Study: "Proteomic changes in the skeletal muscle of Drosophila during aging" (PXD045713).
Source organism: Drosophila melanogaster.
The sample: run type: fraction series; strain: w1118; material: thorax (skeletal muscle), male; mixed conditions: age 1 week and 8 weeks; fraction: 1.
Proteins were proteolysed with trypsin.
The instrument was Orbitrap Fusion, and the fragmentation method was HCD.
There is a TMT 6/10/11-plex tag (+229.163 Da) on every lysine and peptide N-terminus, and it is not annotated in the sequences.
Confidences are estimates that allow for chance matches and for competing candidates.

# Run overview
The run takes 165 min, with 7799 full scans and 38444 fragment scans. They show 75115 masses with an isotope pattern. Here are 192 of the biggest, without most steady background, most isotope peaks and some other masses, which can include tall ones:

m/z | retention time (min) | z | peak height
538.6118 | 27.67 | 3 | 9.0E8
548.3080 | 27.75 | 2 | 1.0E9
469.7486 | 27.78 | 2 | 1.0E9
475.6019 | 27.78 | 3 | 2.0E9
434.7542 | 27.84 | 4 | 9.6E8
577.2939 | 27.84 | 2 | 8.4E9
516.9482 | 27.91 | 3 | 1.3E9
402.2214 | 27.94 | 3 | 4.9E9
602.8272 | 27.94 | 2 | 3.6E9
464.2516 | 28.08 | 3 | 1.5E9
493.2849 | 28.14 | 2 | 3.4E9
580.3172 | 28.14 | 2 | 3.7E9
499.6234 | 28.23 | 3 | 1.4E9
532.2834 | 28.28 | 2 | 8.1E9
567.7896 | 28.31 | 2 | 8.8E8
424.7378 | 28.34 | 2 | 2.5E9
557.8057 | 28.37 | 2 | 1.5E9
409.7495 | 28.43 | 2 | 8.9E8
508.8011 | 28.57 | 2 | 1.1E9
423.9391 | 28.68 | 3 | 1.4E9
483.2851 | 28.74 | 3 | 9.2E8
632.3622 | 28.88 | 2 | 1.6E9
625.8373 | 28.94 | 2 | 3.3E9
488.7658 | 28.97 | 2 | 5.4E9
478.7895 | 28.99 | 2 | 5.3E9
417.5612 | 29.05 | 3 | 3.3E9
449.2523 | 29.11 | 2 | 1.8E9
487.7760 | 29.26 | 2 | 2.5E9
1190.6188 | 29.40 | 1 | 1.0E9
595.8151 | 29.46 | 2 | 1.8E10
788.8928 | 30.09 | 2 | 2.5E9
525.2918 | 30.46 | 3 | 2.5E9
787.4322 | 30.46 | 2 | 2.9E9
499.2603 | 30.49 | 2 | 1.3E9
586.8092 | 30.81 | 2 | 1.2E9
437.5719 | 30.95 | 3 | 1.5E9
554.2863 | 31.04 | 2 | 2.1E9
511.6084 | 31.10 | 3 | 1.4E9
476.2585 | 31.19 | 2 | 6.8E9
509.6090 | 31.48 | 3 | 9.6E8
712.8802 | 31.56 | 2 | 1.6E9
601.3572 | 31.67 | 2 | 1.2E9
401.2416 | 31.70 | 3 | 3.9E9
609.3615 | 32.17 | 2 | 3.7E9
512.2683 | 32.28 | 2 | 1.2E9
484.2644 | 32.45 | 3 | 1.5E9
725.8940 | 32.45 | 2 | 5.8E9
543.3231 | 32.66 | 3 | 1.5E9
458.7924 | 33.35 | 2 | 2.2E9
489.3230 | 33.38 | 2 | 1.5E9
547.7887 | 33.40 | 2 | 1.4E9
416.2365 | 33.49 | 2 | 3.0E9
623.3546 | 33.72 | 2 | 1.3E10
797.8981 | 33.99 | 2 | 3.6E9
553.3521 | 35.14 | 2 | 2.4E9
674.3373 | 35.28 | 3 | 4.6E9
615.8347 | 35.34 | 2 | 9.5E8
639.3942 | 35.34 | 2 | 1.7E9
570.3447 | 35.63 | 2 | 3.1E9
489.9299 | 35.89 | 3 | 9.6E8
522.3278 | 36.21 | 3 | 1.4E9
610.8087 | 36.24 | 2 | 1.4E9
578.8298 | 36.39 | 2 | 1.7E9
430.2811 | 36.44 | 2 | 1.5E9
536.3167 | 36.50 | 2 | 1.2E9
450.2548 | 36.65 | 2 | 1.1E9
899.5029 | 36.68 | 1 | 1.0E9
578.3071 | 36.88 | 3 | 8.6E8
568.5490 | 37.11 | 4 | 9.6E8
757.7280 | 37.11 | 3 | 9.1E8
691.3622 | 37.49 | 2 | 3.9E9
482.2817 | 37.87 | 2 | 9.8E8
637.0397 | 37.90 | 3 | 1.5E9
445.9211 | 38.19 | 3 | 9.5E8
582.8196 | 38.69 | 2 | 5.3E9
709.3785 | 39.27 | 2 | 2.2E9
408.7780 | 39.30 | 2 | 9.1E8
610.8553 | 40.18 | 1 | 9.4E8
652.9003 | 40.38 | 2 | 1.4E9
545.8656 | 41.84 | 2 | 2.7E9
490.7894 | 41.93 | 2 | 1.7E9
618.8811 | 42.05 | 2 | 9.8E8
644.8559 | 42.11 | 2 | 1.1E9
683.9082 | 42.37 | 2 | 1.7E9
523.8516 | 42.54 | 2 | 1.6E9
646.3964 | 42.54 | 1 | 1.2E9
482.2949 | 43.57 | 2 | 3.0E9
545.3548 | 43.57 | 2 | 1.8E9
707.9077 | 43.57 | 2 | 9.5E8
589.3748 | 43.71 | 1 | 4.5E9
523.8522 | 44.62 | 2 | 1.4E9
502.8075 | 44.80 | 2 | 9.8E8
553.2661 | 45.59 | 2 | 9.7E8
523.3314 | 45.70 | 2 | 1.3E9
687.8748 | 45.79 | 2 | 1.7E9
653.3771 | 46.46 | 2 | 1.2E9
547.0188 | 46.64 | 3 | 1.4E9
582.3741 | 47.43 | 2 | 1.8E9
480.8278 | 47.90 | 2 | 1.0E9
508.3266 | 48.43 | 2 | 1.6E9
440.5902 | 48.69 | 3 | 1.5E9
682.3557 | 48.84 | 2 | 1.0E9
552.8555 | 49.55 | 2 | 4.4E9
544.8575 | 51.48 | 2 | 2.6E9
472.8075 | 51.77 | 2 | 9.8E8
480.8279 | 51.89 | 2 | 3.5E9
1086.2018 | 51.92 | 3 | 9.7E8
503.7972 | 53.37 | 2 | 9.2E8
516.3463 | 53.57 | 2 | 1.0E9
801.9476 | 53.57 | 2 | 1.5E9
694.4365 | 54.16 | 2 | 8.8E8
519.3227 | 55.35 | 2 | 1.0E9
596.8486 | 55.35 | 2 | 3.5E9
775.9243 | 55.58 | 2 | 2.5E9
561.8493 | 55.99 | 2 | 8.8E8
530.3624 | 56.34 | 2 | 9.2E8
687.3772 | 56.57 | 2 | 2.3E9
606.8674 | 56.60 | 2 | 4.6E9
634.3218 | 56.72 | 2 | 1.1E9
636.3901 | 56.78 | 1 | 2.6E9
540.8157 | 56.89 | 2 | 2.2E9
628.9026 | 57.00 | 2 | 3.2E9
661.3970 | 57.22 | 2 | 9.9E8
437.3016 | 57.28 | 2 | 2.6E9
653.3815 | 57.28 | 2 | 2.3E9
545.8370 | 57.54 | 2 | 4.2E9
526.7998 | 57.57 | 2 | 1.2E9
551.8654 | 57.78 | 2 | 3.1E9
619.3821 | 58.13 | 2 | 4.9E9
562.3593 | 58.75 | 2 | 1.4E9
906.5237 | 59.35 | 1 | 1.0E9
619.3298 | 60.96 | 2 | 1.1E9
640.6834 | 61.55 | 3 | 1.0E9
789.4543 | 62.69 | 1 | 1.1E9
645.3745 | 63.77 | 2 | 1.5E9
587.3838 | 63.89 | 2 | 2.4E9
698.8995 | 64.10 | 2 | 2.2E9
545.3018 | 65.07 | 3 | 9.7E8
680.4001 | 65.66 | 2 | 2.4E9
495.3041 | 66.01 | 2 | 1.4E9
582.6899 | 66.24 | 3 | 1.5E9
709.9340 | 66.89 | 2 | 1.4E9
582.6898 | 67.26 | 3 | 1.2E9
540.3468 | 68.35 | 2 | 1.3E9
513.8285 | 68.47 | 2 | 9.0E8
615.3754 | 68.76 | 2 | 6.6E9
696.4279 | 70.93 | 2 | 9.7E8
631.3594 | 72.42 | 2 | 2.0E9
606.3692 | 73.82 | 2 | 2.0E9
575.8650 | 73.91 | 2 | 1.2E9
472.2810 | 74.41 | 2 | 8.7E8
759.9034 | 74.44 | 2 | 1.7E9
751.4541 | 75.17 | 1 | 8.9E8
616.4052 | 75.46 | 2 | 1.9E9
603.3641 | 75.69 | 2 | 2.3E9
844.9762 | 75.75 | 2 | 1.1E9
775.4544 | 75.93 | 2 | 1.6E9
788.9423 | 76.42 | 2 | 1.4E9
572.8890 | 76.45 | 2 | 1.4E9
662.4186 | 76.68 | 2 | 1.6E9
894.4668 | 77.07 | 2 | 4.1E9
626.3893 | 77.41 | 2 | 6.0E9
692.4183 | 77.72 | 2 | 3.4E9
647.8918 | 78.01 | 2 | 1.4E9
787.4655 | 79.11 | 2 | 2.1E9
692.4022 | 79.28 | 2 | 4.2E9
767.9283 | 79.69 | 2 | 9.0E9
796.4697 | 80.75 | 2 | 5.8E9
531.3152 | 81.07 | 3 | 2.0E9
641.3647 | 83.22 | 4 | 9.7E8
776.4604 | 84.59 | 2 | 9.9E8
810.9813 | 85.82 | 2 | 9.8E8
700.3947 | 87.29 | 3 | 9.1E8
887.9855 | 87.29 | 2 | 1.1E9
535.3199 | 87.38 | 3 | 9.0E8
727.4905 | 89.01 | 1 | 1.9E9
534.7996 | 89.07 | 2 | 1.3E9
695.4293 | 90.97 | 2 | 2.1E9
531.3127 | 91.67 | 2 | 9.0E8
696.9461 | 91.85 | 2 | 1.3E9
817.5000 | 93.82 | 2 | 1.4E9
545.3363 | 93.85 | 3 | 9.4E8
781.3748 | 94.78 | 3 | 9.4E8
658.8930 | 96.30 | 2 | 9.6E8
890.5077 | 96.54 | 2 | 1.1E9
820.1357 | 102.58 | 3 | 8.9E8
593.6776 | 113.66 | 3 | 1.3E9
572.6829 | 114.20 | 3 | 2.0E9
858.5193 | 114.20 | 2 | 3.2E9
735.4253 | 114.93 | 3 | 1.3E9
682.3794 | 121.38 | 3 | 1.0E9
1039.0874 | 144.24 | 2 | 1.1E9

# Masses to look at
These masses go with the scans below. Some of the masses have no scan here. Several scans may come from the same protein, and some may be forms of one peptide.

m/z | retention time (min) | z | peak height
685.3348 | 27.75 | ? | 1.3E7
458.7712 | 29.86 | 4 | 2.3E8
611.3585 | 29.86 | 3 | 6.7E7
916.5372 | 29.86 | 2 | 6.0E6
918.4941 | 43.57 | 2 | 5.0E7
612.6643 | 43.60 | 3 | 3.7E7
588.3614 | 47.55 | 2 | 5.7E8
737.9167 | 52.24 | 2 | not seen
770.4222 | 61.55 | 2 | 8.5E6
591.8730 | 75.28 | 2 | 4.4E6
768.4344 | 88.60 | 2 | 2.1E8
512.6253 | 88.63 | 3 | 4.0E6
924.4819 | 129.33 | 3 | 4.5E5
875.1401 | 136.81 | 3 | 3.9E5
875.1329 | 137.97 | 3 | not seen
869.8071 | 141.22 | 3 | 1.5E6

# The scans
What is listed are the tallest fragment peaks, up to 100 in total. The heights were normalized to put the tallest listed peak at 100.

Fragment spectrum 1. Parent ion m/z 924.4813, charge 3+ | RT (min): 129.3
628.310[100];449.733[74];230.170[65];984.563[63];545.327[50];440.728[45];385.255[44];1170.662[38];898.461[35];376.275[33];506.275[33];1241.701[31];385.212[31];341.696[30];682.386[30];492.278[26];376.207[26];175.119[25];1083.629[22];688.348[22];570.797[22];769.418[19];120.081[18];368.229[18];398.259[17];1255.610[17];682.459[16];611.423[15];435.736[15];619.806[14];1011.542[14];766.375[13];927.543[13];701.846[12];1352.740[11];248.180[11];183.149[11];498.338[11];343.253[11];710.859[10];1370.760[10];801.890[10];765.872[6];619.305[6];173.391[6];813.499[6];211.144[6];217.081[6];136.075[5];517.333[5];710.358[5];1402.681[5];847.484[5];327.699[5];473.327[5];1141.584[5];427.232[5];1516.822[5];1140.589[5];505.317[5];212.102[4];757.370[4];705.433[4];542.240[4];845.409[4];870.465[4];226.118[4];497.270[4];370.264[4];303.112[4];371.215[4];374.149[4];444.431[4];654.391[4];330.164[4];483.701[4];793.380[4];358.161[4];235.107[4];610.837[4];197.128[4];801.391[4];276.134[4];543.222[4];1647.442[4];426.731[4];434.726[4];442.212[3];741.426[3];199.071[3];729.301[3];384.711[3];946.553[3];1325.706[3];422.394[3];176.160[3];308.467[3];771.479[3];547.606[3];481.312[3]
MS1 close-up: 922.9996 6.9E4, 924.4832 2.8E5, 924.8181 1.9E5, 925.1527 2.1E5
Assignments:
175.12	y1
385.26	y3
498.34	y4
611.42	y5
682.46	y6
813.50	y7
927.54	y8
984.56	y9
1083.63	y10
1170.66	y11
1241.70	y12
1516.82	y14
398.26	b2
545.33	b3
682.39	b4
341.70	b4++
769.42	b5
385.21	b5++
898.46	b6
449.73	b6++
1011.54	b7
506.28	b7++
1140.59	b8
570.80	b8++
1255.61	b9
628.31	b9++
1402.68	b10
701.85	b10++
765.87	b11++
801.39	b12++
368.23	y3-NH3
481.31	y4-NH3
1352.74	y13-NH3
376.21	b5-H2O++
440.73	b6-H2O++
497.27	b7-H2O++
619.31	b9-H2O++
370.26	a2
517.33	a3
654.39	a4
741.43	a5
870.47	a6
183.15	internal-LP-CO
199.07	internal-SE-H2O
211.14	internal-LP
217.08	internal-SE
276.13	internal-FQ
303.11	internal-GNM
330.16	internal-SEI
358.16	internal-IED
374.15	internal-GNMA
120.08	imm. F
230.17	intact tag
1141.58	b8 iso1
Suggested sequence: PAFHSEIEDFQASVGNMALLPLR
Probability: 99%
Runners-up: none
Protein: Actin-related protein 2/3 complex subunit 3 (Arpc3B, Q9VX82)

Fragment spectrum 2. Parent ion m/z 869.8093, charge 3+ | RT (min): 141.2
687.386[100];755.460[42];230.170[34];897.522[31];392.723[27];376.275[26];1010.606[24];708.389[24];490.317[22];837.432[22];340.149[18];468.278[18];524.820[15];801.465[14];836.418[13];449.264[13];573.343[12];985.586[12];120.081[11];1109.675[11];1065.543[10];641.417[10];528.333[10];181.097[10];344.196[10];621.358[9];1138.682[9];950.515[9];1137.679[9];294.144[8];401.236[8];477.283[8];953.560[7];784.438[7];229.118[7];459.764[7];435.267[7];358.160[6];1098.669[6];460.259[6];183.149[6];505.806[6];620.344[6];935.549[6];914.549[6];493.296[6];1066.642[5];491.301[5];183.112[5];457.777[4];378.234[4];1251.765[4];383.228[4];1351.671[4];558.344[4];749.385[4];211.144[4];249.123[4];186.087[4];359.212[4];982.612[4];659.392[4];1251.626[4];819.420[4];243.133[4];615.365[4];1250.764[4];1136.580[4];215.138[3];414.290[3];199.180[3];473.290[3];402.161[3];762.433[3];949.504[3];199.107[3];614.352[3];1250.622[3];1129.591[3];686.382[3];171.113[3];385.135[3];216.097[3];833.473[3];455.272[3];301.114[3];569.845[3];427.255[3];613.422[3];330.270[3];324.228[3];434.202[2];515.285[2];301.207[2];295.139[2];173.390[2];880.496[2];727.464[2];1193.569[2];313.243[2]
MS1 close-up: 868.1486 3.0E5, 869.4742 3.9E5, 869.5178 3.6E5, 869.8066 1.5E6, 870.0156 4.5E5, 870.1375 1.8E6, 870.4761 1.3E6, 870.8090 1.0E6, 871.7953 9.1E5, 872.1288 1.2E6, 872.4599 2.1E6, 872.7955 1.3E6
Assignments:
376.28	y1
490.32	y2
621.36	y3
708.39	y4
837.43	y5
950.52	y6
1065.54	y7
1136.58	y8
1250.62	y9
1351.67	y10
359.21	b1
460.26	b2
573.34	b3
687.39	b4
784.44	b5
897.52	b6
1010.61	b7
1109.68	b8
473.29	y2-NH3
819.42	y5-H2O
880.50	b6-NH3
659.39	a4
982.61	a7
183.15	internal-PL-CO
186.09	internal-NA
211.14	internal-PL
215.14	internal-TL
216.10	internal-TN
229.12	internal-DI
243.13	internal-IE
249.12	internal-FT
301.11	internal-NAD
324.23	internal-PLL
340.15	internal-DIE-H2O
358.16	internal-DIE
402.16	internal-TNAD
434.20	internal-FTNA
120.08	imm. F
230.17	intact tag
1251.63	y9 iso1
Suggested sequence: ETLNPLLVFTNADIESMNK
Probability: 99%
Runners-up: none
Protein: RNA polymerase II subunit A C-terminal domain phosphatase (Fcp1, Q8MQY2)

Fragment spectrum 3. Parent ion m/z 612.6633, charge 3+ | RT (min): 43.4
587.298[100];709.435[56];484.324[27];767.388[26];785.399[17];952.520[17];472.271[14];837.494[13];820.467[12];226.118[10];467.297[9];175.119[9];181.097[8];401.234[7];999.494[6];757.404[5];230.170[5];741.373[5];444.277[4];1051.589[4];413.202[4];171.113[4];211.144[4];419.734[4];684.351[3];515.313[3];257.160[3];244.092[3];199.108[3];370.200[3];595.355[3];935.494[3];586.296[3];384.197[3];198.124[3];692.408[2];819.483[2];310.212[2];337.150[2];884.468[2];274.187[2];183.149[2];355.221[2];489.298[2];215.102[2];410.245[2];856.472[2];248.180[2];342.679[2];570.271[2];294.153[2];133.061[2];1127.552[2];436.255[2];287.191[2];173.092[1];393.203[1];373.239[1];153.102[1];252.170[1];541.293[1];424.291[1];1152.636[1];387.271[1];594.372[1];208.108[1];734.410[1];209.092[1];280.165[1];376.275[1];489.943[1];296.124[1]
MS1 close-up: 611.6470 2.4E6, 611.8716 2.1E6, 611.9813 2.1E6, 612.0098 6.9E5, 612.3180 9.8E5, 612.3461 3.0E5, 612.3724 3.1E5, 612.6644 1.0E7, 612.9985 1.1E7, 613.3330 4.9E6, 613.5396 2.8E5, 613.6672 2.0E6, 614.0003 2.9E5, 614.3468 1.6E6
Assignments:
175.12	y1
274.19	y2
387.27	y3
484.32	y4
709.44	y6
355.22	y6++
837.49	y7
952.52	y8
1051.59	y9
1152.64	y10
287.19	b1
401.23	b2
472.27	b3
587.30	b4
684.35	b5
785.40	b6
884.47	b7
999.49	b8
1127.55	b9
257.16	y2-NH3
467.30	y4-NH3
595.36	y5-NH3
692.41	y6-NH3
820.47	y7-NH3
935.49	y8-NH3
570.27	b4-NH3
767.39	b6-H2O
373.24	a2
444.28	a3
757.40	a6
856.47	a7
171.11	internal-PT-CO
181.10	internal-PT-H2O
183.15	internal-PL-CO
198.12	internal-QP-CO
199.11	internal-PT
211.14	internal-PL
215.10	internal-VD
226.12	internal-QP
244.09	internal-DQ
310.21	internal-PLV
413.20	internal-DPTV
436.26	internal-PQPL
230.17	intact tag
Suggested sequence: GNADPTVDQPQPLVR
Probability: 99%
Runners-up: none
Protein: Retrovirus-related Gag polyprotein from transposon opus (gag, Q8I7Q0)

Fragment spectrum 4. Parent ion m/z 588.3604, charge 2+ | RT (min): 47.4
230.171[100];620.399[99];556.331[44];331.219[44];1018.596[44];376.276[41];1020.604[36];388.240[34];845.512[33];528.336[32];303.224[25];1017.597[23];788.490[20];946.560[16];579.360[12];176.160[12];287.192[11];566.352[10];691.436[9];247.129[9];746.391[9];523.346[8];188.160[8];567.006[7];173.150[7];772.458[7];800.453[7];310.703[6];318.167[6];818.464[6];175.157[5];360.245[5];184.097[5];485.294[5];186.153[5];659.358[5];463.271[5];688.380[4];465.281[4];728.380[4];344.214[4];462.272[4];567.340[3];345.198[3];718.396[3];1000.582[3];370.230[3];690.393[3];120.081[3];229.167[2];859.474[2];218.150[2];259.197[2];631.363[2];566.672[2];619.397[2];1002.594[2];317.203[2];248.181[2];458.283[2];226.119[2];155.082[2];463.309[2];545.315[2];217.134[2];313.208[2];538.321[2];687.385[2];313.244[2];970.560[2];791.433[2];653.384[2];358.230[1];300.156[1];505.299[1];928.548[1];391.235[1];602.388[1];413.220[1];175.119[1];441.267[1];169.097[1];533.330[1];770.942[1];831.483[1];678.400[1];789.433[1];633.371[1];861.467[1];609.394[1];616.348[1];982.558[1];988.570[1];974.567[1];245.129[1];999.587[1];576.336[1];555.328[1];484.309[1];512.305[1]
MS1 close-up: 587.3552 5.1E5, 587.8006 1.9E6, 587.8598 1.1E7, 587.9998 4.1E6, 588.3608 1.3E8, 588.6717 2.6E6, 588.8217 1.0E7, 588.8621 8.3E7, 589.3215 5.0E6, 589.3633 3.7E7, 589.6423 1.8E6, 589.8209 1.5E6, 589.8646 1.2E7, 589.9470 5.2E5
Assignments:
376.28	y1
523.35	y2
620.40	y3
691.44	y4
788.49	y5
845.51	y6
331.22	b1
388.24	b2
485.29	b3
556.33	b4
653.38	b5
800.45	b6
602.39	y3-H2O
370.23	b2-H2O
538.32	b4-H2O
303.22	a1
360.25	a2
528.34	a4
772.46	a6
579.36	parent-H2O++
155.08	internal-GP
169.10	internal-PA
217.13	internal-PF-CO
226.12	internal-GPA
245.13	internal-PF
413.22	internal-PAPF
120.08	imm. F
230.17	intact tag
Suggested sequence: TGPAPFK
Probability: 99%
Runners-up: none
Protein: Adenylyl cyclase-associated protein (capt, Q9VPX6)

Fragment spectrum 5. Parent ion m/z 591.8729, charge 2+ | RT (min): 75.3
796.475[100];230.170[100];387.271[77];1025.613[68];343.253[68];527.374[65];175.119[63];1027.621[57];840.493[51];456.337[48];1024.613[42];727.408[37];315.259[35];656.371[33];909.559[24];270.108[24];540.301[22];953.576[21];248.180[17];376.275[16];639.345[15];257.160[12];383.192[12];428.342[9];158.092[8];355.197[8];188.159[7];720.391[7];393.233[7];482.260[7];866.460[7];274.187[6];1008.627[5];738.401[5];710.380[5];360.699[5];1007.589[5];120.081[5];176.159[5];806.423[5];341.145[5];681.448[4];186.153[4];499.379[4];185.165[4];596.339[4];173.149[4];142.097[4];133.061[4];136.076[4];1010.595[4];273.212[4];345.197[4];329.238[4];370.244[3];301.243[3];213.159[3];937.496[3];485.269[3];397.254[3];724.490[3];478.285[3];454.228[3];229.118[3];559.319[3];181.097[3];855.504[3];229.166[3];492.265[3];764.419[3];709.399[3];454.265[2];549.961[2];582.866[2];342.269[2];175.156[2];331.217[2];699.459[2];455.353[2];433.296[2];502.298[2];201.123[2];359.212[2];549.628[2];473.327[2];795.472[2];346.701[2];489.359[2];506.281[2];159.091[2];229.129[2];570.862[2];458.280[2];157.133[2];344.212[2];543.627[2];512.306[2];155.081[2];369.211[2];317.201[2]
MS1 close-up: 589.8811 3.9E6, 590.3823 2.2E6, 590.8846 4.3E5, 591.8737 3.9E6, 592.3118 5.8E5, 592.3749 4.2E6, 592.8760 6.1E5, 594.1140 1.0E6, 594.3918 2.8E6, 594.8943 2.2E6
Assignments:
175.12	y1
274.19	y2
387.27	y3
502.30	y4
559.32	y5
656.37	y6
727.41	y7
840.49	y8
343.25	b1
456.34	b2
527.37	b3
681.45	b5
796.48	b6
909.56	b7
1008.63	b8
158.09	y1-NH3
257.16	y2-NH3
370.24	y3-NH3
485.27	y4-NH3
639.35	y6-NH3
709.40	y7-H2O
710.38	y7-NH3
315.26	a1
428.34	a2
499.38	a3
582.87	parent-H2O++
155.08	internal-PG
185.17	internal-IV-CO
201.12	internal-DI-CO
213.16	internal-IV
229.12	internal-DI
270.11	internal-PGD
341.15	internal-APGD
383.19	internal-PGDI
482.26	internal-PGDIV
230.17	intact tag
Suggested sequence: LIAPGDIVR
Probability: 99%
Runners-up: none
Protein: SOSS complex subunit B homolog (CG5181, Q9VM17)

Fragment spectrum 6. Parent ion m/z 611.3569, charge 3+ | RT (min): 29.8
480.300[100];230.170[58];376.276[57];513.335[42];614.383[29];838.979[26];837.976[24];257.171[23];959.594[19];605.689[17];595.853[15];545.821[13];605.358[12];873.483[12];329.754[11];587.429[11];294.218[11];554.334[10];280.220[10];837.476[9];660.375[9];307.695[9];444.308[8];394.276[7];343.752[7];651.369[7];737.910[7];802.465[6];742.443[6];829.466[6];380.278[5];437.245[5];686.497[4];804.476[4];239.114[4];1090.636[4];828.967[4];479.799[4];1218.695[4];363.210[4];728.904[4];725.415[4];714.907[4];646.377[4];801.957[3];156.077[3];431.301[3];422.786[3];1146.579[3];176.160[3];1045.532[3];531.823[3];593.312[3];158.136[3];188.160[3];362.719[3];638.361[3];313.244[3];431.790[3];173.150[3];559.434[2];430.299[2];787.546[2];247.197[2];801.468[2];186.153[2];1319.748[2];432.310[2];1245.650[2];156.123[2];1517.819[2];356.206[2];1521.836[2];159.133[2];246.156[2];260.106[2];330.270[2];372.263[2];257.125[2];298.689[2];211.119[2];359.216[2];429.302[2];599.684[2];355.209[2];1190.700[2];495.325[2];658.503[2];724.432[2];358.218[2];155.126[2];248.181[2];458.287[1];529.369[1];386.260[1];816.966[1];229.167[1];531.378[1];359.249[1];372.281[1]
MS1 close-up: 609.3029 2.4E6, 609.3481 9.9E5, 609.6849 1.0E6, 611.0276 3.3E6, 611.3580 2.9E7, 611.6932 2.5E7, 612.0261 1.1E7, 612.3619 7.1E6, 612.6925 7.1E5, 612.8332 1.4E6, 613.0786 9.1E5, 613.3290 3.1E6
Assignments:
376.28	y1
513.34	y2
257.17	y2++
614.38	y3
307.70	y3++
742.44	y4
873.48	y5
437.25	y5++
1045.53	y7
1146.58	y8
1245.65	y9
587.43	b1
294.22	b1++
686.50	b2
343.75	b2++
787.55	b3
394.28	b3++
422.79	b4++
959.59	b5
480.30	b5++
1090.64	b6
545.82	b6++
1218.70	b7
1319.75	b8
660.38	b8++
728.90	b9++
359.25	y1-NH3
495.33	y2-H2O
298.69	y3-H2O++
724.43	y4-H2O
725.42	y4-NH3
362.72	y4-H2O++
363.21	y4-NH3++
651.37	b8-H2O++
559.43	a1
658.50	a2
1190.70	a7
605.36	parent-H2O+++
605.69	parent-NH3+++
211.12	internal-TH-CO
239.11	internal-TH
260.11	internal-MQ
230.17	intact tag
Suggested sequence: KVTGDMQTHK
Probability: 99%
Runners-up: none
Protein: Adenylyl cyclase-associated protein (capt, Q9VPX6)

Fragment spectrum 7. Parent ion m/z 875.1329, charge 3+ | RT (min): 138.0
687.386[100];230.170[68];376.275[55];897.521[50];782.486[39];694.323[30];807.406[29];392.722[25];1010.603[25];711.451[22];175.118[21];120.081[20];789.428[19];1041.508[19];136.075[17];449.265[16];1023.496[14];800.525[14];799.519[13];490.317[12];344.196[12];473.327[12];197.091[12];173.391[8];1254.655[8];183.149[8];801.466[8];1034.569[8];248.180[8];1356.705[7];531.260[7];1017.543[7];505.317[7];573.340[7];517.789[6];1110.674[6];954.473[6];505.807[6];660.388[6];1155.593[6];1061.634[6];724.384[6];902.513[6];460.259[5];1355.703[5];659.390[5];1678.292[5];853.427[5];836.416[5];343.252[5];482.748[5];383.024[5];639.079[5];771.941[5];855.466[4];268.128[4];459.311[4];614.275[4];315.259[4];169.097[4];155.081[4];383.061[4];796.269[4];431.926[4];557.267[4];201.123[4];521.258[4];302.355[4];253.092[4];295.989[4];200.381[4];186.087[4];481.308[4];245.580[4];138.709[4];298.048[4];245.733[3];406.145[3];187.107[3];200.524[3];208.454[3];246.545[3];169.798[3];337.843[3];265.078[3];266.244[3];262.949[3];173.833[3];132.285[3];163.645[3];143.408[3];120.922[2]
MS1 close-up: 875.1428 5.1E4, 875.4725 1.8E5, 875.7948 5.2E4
Relative to scan 2, this peptide measures about 15.97 Da heavier. Recurring here: that scan's b2, b3, b4, b6, b7, y1 and y2.
Assignments:
376.28	y1
490.32	y2
724.38	y4
853.43	y5
807.41	y12++
460.26	b2
573.34	b3
687.39	b4
897.52	b6
1010.60	b7
660.39	y4-CH4SO
789.43	y5-CH4SO
902.51	y6-CH4SO
1017.54	y7-CH4SO
659.39	a4
120.08	imm. F
230.17	intact tag
Suggested sequence: ETLNPLLVFTNADIESM(ox)NK
Probability: 90%
Runners-up: none
Protein: RNA polymerase II subunit A C-terminal domain phosphatase (Fcp1, Q8MQY2)

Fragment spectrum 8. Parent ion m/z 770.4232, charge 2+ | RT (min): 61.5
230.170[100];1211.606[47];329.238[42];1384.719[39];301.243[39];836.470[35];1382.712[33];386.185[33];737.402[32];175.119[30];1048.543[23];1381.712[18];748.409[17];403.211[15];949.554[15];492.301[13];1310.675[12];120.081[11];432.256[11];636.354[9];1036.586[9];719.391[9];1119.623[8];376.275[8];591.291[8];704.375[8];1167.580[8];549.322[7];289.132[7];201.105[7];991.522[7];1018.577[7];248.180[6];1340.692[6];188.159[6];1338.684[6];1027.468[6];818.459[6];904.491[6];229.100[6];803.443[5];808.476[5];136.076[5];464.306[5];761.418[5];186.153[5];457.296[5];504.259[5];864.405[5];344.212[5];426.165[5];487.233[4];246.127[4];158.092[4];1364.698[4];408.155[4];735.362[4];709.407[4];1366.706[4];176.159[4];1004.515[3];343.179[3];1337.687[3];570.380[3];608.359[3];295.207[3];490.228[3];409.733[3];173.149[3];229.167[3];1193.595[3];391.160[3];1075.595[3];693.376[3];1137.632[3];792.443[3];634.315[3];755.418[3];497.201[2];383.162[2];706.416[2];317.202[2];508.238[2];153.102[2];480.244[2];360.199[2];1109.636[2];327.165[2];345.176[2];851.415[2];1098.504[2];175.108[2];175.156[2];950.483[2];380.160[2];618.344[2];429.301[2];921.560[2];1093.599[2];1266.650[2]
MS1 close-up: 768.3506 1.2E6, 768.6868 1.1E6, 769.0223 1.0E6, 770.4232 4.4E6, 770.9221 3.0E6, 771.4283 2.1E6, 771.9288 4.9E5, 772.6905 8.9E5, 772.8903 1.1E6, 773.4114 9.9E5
Assignments:
175.12	y1
403.21	y3
504.26	y4
591.29	y5
704.38	y6
803.44	y7
904.49	y8
991.52	y9
1048.54	y10
1211.61	y11
329.24	b1
492.30	b2
549.32	b3
636.35	b4
737.40	b5
836.47	b6
949.55	b7
1036.59	b8
1137.63	b9
158.09	y1-NH3
289.13	y2-NH3
386.19	y3-NH3
487.23	y4-NH3
1193.60	y11-H2O
618.34	b4-H2O
719.39	b5-H2O
818.46	b6-H2O
1018.58	b8-H2O
1119.62	b9-H2O
301.24	a1
464.31	a2
608.36	a4
709.41	a5
808.48	a6
921.56	a7
1109.64	a9
761.42	parent-H2O++
201.11	internal-PM-CO
229.10	internal-PM
345.18	internal-GSTV
136.08	imm. Y
230.17	intact tag
Suggested sequence: VYGSTVISTPMR
Probability: 99%
Runners-up: none
Protein: RH22148p (Dmel\CG12025, Q9W073)

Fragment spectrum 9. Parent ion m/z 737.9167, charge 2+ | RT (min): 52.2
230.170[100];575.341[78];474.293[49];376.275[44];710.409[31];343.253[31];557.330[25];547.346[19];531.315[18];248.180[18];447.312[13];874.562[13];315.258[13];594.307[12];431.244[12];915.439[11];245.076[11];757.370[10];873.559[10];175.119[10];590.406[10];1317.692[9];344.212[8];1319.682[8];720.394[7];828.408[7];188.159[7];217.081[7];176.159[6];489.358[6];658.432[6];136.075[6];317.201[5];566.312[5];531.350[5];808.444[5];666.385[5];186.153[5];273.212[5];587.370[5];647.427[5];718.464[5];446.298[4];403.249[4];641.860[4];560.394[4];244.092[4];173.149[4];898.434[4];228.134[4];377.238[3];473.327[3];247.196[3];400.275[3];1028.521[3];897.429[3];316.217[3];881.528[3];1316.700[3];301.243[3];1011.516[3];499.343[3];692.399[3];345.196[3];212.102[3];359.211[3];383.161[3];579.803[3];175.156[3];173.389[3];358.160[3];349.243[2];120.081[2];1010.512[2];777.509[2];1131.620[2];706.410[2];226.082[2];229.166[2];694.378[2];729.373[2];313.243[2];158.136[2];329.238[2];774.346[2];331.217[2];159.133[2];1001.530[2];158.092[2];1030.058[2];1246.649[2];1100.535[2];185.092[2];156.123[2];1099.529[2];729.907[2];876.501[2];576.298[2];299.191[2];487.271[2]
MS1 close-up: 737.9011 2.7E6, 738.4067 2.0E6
Assignments:
376.28	y1
447.31	y2
560.39	y3
647.43	y4
718.46	y5
881.53	y6
1131.62	y8
566.31	y8++
344.21	b1
431.24	b2
594.31	b3
757.37	b4
828.41	b5
915.44	b6
1028.52	b7
576.30	b3-H2O
897.43	b6-H2O
1010.51	b7-H2O
316.22	a1
403.25	a2
729.37	a4
136.08	imm. Y
230.17	intact tag
Suggested sequence: NSYYASIAK
Probability: 99%
Runners-up: none
Protein: Medium-chain specific acyl-CoA dehydrogenase, mitochondrial (Mcad, Q9VSA3)

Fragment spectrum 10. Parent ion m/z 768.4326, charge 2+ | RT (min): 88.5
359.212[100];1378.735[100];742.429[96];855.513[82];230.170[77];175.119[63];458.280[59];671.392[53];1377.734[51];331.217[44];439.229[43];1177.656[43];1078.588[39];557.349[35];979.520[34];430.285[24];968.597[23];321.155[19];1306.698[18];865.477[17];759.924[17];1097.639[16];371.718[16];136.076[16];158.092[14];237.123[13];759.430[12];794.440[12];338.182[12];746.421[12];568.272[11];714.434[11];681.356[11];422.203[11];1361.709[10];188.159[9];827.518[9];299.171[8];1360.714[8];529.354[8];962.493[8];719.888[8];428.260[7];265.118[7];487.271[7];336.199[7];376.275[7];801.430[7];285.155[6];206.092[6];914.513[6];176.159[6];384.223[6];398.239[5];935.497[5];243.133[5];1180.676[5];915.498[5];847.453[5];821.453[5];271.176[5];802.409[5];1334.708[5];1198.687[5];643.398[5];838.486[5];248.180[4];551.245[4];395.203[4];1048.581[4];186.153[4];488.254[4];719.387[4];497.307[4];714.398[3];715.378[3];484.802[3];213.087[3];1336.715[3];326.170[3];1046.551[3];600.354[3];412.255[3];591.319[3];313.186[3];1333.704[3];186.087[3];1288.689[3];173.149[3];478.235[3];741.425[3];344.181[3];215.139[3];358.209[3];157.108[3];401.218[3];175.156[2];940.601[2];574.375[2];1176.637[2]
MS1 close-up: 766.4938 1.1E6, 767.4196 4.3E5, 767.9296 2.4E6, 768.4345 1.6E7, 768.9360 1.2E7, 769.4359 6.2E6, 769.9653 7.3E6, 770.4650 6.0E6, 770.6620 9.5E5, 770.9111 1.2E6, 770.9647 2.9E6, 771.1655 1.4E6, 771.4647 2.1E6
Assignments:
175.12	y1
338.18	y2
439.23	y3
568.27	y4
681.36	y5
794.44	y6
865.48	y7
979.52	y8
1078.59	y9
1177.66	y10
359.21	b1
458.28	b2
557.35	b3
671.39	b4
742.43	b5
855.51	b6
968.60	b7
1097.64	b8
1198.69	b9
157.11	y1-H2O
158.09	y1-NH3
321.16	y2-NH3
422.20	y3-NH3
551.25	y4-NH3
962.49	y8-NH3
838.49	b6-NH3
1180.68	b9-H2O
331.22	a1
430.29	a2
529.35	a3
643.40	a4
714.43	a5
827.52	a6
940.60	a7
759.43	parent-H2O++
759.92	parent-NH3++
186.09	internal-NA
215.14	internal-IE-CO
237.12	internal-TY-CO
243.13	internal-IE
265.12	internal-TY
285.16	internal-VNA
299.17	internal-NAL
313.19	internal-VVN
326.17	internal-IET-H2O
344.18	internal-IET
384.22	internal-VVNA
398.24	internal-VNAL
412.26	internal-NALI
136.08	imm. Y
230.17	intact tag
Suggested sequence: EVVNALIETYR
Probability: 99%
Runners-up: none
Protein: Retrovirus-related Gag polyprotein from transposon opus (gag, Q8I7Q0)
Probably mixed in: EQLNSLMTTLR, 2+, precursor 767.93. Ions: b2 487.27, b3 600.35, b4 714.40, b5 801.43, y7 821.45, b6 914.51, y8 935.50, y9 1048.58, y10 1176.64

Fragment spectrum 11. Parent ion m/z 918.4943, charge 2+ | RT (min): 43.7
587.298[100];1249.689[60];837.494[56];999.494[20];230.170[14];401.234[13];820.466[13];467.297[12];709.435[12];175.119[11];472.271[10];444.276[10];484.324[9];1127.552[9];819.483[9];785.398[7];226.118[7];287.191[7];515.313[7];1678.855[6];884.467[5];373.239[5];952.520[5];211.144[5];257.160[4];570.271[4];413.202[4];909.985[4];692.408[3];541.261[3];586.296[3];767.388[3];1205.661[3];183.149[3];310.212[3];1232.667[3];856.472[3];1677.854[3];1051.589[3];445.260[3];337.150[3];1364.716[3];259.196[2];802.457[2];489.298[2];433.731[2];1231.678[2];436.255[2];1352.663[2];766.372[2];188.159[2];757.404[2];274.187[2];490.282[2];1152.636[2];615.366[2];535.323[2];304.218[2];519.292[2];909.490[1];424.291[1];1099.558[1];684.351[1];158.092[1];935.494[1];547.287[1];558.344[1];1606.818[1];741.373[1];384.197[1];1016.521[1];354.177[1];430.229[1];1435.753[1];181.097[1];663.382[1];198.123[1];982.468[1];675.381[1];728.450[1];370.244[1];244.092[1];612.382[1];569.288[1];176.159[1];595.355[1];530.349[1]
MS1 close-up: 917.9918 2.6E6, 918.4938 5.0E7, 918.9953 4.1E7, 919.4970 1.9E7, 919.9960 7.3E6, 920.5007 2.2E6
The same neutral mass as scan 3, at another charge and at about the same time. Recurring here: that scan's y1, y2, y4, y6, y7, y8, y9 and y10.
Assignments:
175.12	y1
274.19	y2
484.32	y4
612.38	y5
709.44	y6
837.49	y7
952.52	y8
1051.59	y9
1152.64	y10
1249.69	y11
1364.72	y12
1435.75	y13
287.19	b1
401.23	b2
472.27	b3
587.30	b4
684.35	b5
785.40	b6
884.47	b7
999.49	b8
1127.55	b9
1352.66	b11
158.09	y1-NH3
257.16	y2-NH3
370.24	y3-NH3
467.30	y4-NH3
595.36	y5-NH3
692.41	y6-NH3
820.47	y7-NH3
935.49	y8-NH3
1231.68	y11-H2O
1232.67	y11-NH3
569.29	b4-H2O
570.27	b4-NH3
767.39	b6-H2O
982.47	b8-NH3
259.20	a1
373.24	a2
444.28	a3
757.40	a6
856.47	a7
1099.56	a9
909.49	parent-H2O++
909.99	parent-NH3++
183.15	internal-PL-CO
198.12	internal-QP-CO
211.14	internal-PL
226.12	internal-QP
244.09	internal-DQ
310.21	internal-PLV
354.18	internal-QPQ
413.20	internal-DPTV
436.26	internal-PQPL
535.32	internal-PQPLV
541.26	internal-PTVDQ
230.17	intact tag
Suggested sequence: GNADPTVDQPQPLVR
Probability: 99%
Runners-up: none
Protein: Retrovirus-related Gag polyprotein from transposon opus (gag, Q8I7Q0)

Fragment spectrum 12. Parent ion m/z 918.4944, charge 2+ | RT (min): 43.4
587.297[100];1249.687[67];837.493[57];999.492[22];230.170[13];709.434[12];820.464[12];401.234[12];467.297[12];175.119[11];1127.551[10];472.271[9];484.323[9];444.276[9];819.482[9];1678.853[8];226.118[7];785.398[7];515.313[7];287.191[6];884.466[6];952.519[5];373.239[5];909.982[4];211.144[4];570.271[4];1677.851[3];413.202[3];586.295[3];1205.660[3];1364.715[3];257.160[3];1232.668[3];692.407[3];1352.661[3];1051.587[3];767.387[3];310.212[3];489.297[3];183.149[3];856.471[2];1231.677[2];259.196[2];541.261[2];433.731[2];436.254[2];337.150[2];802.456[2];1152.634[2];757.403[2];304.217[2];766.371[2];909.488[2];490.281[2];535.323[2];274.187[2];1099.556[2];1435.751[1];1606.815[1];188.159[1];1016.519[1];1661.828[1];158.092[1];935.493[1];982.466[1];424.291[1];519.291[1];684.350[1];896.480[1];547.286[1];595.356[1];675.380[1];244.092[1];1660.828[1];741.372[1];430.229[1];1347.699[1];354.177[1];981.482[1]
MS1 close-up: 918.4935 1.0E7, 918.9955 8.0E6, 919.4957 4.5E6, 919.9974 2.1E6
Same precursor as scan 11 and at about the same time. The peaks in common include that scan's y6, y7, y8, y9, y10, y11, y12 and y13.
Assignments:
175.12	y1
274.19	y2
484.32	y4
709.43	y6
837.49	y7
952.52	y8
1051.59	y9
1152.63	y10
1249.69	y11
1364.72	y12
1435.75	y13
287.19	b1
401.23	b2
472.27	b3
587.30	b4
684.35	b5
785.40	b6
884.47	b7
999.49	b8
1127.55	b9
1352.66	b11
158.09	y1-NH3
257.16	y2-NH3
467.30	y4-NH3
595.36	y5-NH3
692.41	y6-NH3
820.46	y7-NH3
935.49	y8-NH3
1231.68	y11-H2O
1232.67	y11-NH3
1347.70	y12-NH3
570.27	b4-NH3
767.39	b6-H2O
981.48	b8-H2O
982.47	b8-NH3
259.20	a1
373.24	a2
444.28	a3
757.40	a6
856.47	a7
1099.56	a9
909.49	parent-H2O++
909.98	parent-NH3++
183.15	internal-PL-CO
211.14	internal-PL
226.12	internal-QP
244.09	internal-DQ
310.21	internal-PLV
354.18	internal-QPQ
413.20	internal-DPTV
436.25	internal-PQPL
535.32	internal-PQPLV
541.26	internal-PTVDQ
230.17	intact tag
Suggested sequence: GNADPTVDQPQPLVR
Probability: 99%
Runners-up: none
Protein: Retrovirus-related Gag polyprotein from transposon opus (gag, Q8I7Q0)

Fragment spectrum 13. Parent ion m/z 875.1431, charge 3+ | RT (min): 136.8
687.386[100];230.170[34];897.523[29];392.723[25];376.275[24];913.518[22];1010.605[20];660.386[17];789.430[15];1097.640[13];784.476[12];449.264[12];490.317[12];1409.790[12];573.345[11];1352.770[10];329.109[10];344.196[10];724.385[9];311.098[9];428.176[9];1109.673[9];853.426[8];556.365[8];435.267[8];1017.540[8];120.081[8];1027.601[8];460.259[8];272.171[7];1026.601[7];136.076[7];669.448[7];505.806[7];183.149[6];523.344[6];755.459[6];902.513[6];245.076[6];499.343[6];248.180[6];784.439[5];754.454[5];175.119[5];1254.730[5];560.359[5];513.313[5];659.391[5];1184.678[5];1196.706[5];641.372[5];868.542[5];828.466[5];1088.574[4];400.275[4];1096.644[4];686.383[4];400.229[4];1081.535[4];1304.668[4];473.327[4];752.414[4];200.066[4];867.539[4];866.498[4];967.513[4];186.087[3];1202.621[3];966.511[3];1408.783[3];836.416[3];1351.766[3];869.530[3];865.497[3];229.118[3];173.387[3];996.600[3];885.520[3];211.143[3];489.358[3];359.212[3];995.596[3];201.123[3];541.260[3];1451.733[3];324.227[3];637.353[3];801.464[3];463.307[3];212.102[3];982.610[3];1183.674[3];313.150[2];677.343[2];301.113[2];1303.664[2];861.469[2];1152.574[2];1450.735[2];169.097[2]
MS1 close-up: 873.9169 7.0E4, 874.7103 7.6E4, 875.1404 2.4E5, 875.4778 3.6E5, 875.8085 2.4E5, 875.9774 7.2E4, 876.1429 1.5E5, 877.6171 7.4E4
The same precursor as scan 7. Recurring here: scan 7's b3, b4, b6, b7, y1, y2, y4 and y5.
Assignments:
376.28	y1
490.32	y2
637.35	y3
724.39	y4
853.43	y5
966.51	y6
1081.54	y7
1152.57	y8
359.21	b1
460.26	b2
573.35	b3
687.39	b4
784.44	b5
897.52	b6
1010.61	b7
1109.67	b8
660.39	y4-CH4SO
789.43	y5-CH4SO
902.51	y6-CH4SO
1017.54	y7-CH4SO
1088.57	y8-CH4SO
1202.62	y9-CH4SO
1303.66	y10-CH4SO
1450.74	y11-CH4SO
659.39	a4
869.53	a6
982.61	a7
301.11	internal-NAD
324.23	internal-PLL
120.08	imm. F
230.17	intact tag
967.51	y6 iso1
Suggested sequence: ETLNPLLVFTNADIESM(ox)NK
Probability: 99%
Runners-up: none
Protein: RNA polymerase II subunit A C-terminal domain phosphatase (Fcp1, Q8MQY2)

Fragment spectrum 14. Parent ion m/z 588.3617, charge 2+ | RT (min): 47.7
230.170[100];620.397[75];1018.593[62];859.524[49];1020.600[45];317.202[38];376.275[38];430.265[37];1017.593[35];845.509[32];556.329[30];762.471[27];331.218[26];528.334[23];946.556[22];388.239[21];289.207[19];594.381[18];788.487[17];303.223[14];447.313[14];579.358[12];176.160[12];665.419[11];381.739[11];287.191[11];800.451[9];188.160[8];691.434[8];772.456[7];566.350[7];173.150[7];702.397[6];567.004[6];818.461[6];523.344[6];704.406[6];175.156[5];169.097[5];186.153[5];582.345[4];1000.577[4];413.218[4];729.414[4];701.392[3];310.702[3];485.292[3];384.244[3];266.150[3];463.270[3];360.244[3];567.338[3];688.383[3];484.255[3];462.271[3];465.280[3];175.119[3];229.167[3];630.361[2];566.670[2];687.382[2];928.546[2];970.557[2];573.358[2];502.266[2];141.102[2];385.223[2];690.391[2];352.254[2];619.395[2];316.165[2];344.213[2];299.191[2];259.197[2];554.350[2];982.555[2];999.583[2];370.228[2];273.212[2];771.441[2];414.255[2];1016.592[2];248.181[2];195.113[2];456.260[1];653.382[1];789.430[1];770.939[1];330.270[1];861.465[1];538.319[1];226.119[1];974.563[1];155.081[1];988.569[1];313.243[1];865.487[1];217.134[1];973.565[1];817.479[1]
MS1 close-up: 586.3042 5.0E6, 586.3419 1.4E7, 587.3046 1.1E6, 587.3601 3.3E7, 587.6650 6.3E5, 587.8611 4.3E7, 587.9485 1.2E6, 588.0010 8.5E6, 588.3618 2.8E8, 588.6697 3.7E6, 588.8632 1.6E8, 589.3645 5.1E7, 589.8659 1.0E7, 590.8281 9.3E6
Same precursor as scan 4 and at about the same time. Shared peaks include scan 4's b5, b6, y1, y2, y3, y4, y5 and y6.
Assignments:
376.28	y1
523.34	y2
620.40	y3
691.43	y4
788.49	y5
845.51	y6
331.22	b1
388.24	b2
485.29	b3
556.33	b4
653.38	b5
800.45	b6
370.23	b2-H2O
538.32	b4-H2O
303.22	a1
360.24	a2
528.33	a4
772.46	a6
579.36	parent-H2O++
226.12	internal-GPA
266.15	internal-PAP
316.17	internal-APF
413.22	internal-PAPF
230.17	intact tag
Suggested sequence: TGPAPFK
Probability: 98%
Runners-up: none
Protein: Adenylyl cyclase-associated protein (capt, Q9VPX6)

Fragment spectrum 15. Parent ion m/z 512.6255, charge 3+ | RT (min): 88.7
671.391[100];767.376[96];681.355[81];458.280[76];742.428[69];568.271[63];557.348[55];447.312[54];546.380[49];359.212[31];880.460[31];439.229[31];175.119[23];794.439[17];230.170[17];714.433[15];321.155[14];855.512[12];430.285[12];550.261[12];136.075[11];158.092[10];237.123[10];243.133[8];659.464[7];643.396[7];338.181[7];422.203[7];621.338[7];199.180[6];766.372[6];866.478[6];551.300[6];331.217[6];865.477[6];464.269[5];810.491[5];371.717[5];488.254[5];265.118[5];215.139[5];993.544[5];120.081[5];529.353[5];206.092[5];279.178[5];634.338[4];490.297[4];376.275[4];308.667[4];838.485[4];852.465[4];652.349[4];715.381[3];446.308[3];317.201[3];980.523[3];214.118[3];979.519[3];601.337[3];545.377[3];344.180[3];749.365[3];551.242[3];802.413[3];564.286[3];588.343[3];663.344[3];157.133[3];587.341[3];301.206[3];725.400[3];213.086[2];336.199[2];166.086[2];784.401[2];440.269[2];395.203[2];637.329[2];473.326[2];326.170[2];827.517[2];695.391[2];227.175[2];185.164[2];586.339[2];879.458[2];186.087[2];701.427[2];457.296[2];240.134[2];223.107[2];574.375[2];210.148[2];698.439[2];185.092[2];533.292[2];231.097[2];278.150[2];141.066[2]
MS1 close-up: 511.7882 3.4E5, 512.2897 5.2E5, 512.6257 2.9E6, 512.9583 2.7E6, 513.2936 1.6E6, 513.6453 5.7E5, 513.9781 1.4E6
The same neutral mass as scan 10, at another charge and at about the same time. The peaks in common include that scan's y1, y2, y3, y4, y5, y6, y7 and y8.
Assignments:
175.12	y1
338.18	y2
439.23	y3
568.27	y4
681.36	y5
794.44	y6
865.48	y7
979.52	y8
359.21	b1
458.28	b2
557.35	b3
671.39	b4
742.43	b5
855.51	b6
158.09	y1-NH3
321.16	y2-NH3
422.20	y3-NH3
550.26	y4-H2O
551.24	y4-NH3
663.34	y5-H2O
440.27	b2-H2O
725.40	b5-NH3
838.49	b6-NH3
331.22	a1
430.29	a2
529.35	a3
643.40	a4
714.43	a5
827.52	a6
186.09	internal-NA
199.18	internal-LI-CO
213.09	internal-ET-H2O
214.12	internal-VN
215.14	internal-IE-CO
227.18	internal-LI
231.10	internal-ET
237.12	internal-TY-CO
243.13	internal-IE
265.12	internal-TY
326.17	internal-IET-H2O
344.18	internal-IET
136.08	imm. Y
230.17	intact tag
866.48	y7 iso1
980.52	y8 iso1
Suggested sequence: EVVNALIETYR
Probability: 99%
Runners-up: none
Protein: Retrovirus-related Gag polyprotein from transposon opus (gag, Q8I7Q0)

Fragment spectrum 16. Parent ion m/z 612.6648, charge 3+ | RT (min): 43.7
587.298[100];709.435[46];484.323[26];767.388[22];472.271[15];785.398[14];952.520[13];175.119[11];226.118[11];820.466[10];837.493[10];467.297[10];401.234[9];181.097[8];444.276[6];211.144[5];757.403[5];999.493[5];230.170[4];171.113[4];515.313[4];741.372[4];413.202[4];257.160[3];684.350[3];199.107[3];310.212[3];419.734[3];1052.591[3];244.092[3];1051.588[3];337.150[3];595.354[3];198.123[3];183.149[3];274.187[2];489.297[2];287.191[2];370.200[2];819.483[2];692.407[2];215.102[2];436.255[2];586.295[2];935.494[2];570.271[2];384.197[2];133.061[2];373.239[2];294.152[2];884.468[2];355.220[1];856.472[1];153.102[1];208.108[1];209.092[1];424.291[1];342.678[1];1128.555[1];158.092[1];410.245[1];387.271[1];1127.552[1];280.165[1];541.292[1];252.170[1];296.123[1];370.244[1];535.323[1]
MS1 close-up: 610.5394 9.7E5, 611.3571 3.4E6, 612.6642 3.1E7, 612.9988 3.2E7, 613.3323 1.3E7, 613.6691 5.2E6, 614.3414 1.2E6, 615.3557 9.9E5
The same neutral mass as scan 11, in a different charge state and at about the same time. Shared peaks include scan 11's b9, y1, y2, y4, y6, y7, y8 and y9.
Assignments:
175.12	y1
274.19	y2
387.27	y3
484.32	y4
709.44	y6
355.22	y6++
837.49	y7
952.52	y8
1051.59	y9
287.19	b1
401.23	b2
472.27	b3
587.30	b4
684.35	b5
785.40	b6
884.47	b7
999.49	b8
1127.55	b9
158.09	y1-NH3
257.16	y2-NH3
370.24	y3-NH3
467.30	y4-NH3
595.35	y5-NH3
692.41	y6-NH3
820.47	y7-NH3
935.49	y8-NH3
570.27	b4-NH3
767.39	b6-H2O
373.24	a2
444.28	a3
757.40	a6
856.47	a7
171.11	internal-PT-CO
181.10	internal-PT-H2O
183.15	internal-PL-CO
198.12	internal-QP-CO
199.11	internal-PT
211.14	internal-PL
215.10	internal-VD
226.12	internal-QP
244.09	internal-DQ
310.21	internal-PLV
413.20	internal-DPTV
436.26	internal-PQPL
535.32	internal-PQPLV
230.17	intact tag
1052.59	y9 iso1
1128.56	b9 iso1
Suggested sequence: GNADPTVDQPQPLVR
Probability: 99%
Runners-up: none
Protein: Retrovirus-related Gag polyprotein from transposon opus (gag, Q8I7Q0)

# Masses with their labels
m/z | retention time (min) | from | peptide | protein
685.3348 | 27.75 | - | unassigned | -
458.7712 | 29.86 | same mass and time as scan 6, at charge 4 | KVTGDMQTHK | capt
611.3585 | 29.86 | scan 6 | KVTGDMQTHK | capt
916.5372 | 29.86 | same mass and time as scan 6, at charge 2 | KVTGDMQTHK | capt
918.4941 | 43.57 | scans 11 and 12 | GNADPTVDQPQPLVR | gag
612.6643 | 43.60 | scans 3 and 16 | GNADPTVDQPQPLVR | gag
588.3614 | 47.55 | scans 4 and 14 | TGPAPFK | capt
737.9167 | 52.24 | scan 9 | NSYYASIAK | Mcad
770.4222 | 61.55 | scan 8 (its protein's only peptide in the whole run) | VYGSTVISTPMR | RH22148p (Q9W073) (rests on one peptide)
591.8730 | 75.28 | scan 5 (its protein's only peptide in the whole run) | LIAPGDIVR | CG5181 (rests on one peptide)
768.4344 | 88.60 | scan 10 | EVVNALIETYR | gag
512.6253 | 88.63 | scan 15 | EVVNALIETYR | gag
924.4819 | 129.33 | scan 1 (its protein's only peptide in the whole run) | PAFHSEIEDFQASVGNMALLPLR | Arpc3B (rests on one peptide)
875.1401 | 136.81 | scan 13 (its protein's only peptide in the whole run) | ETLNPLLVFTNADIESM(ox)NK | Fcp1 (rests on one peptide)
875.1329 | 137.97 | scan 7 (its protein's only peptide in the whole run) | ETLNPLLVFTNADIESM(ox)NK | Fcp1 (rests on one peptide)
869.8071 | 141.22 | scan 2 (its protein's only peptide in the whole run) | ETLNPLLVFTNADIESMNK | Fcp1 (rests on one peptide)

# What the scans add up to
- Scans 3, 10, 11, 12, 15 and 16: 2 peptides of Retrovirus-related Gag polyprotein from transposon opus (gag, Q8I7Q0). These scans cover residues 41-55 and 197-207 of its 417 residues.
- Scans 4, 6 and 14: 2 peptides of Adenylyl cyclase-associated protein (capt, Q9VPX6). These scans cover residues 585-594 and 600-606 of its 783 residues.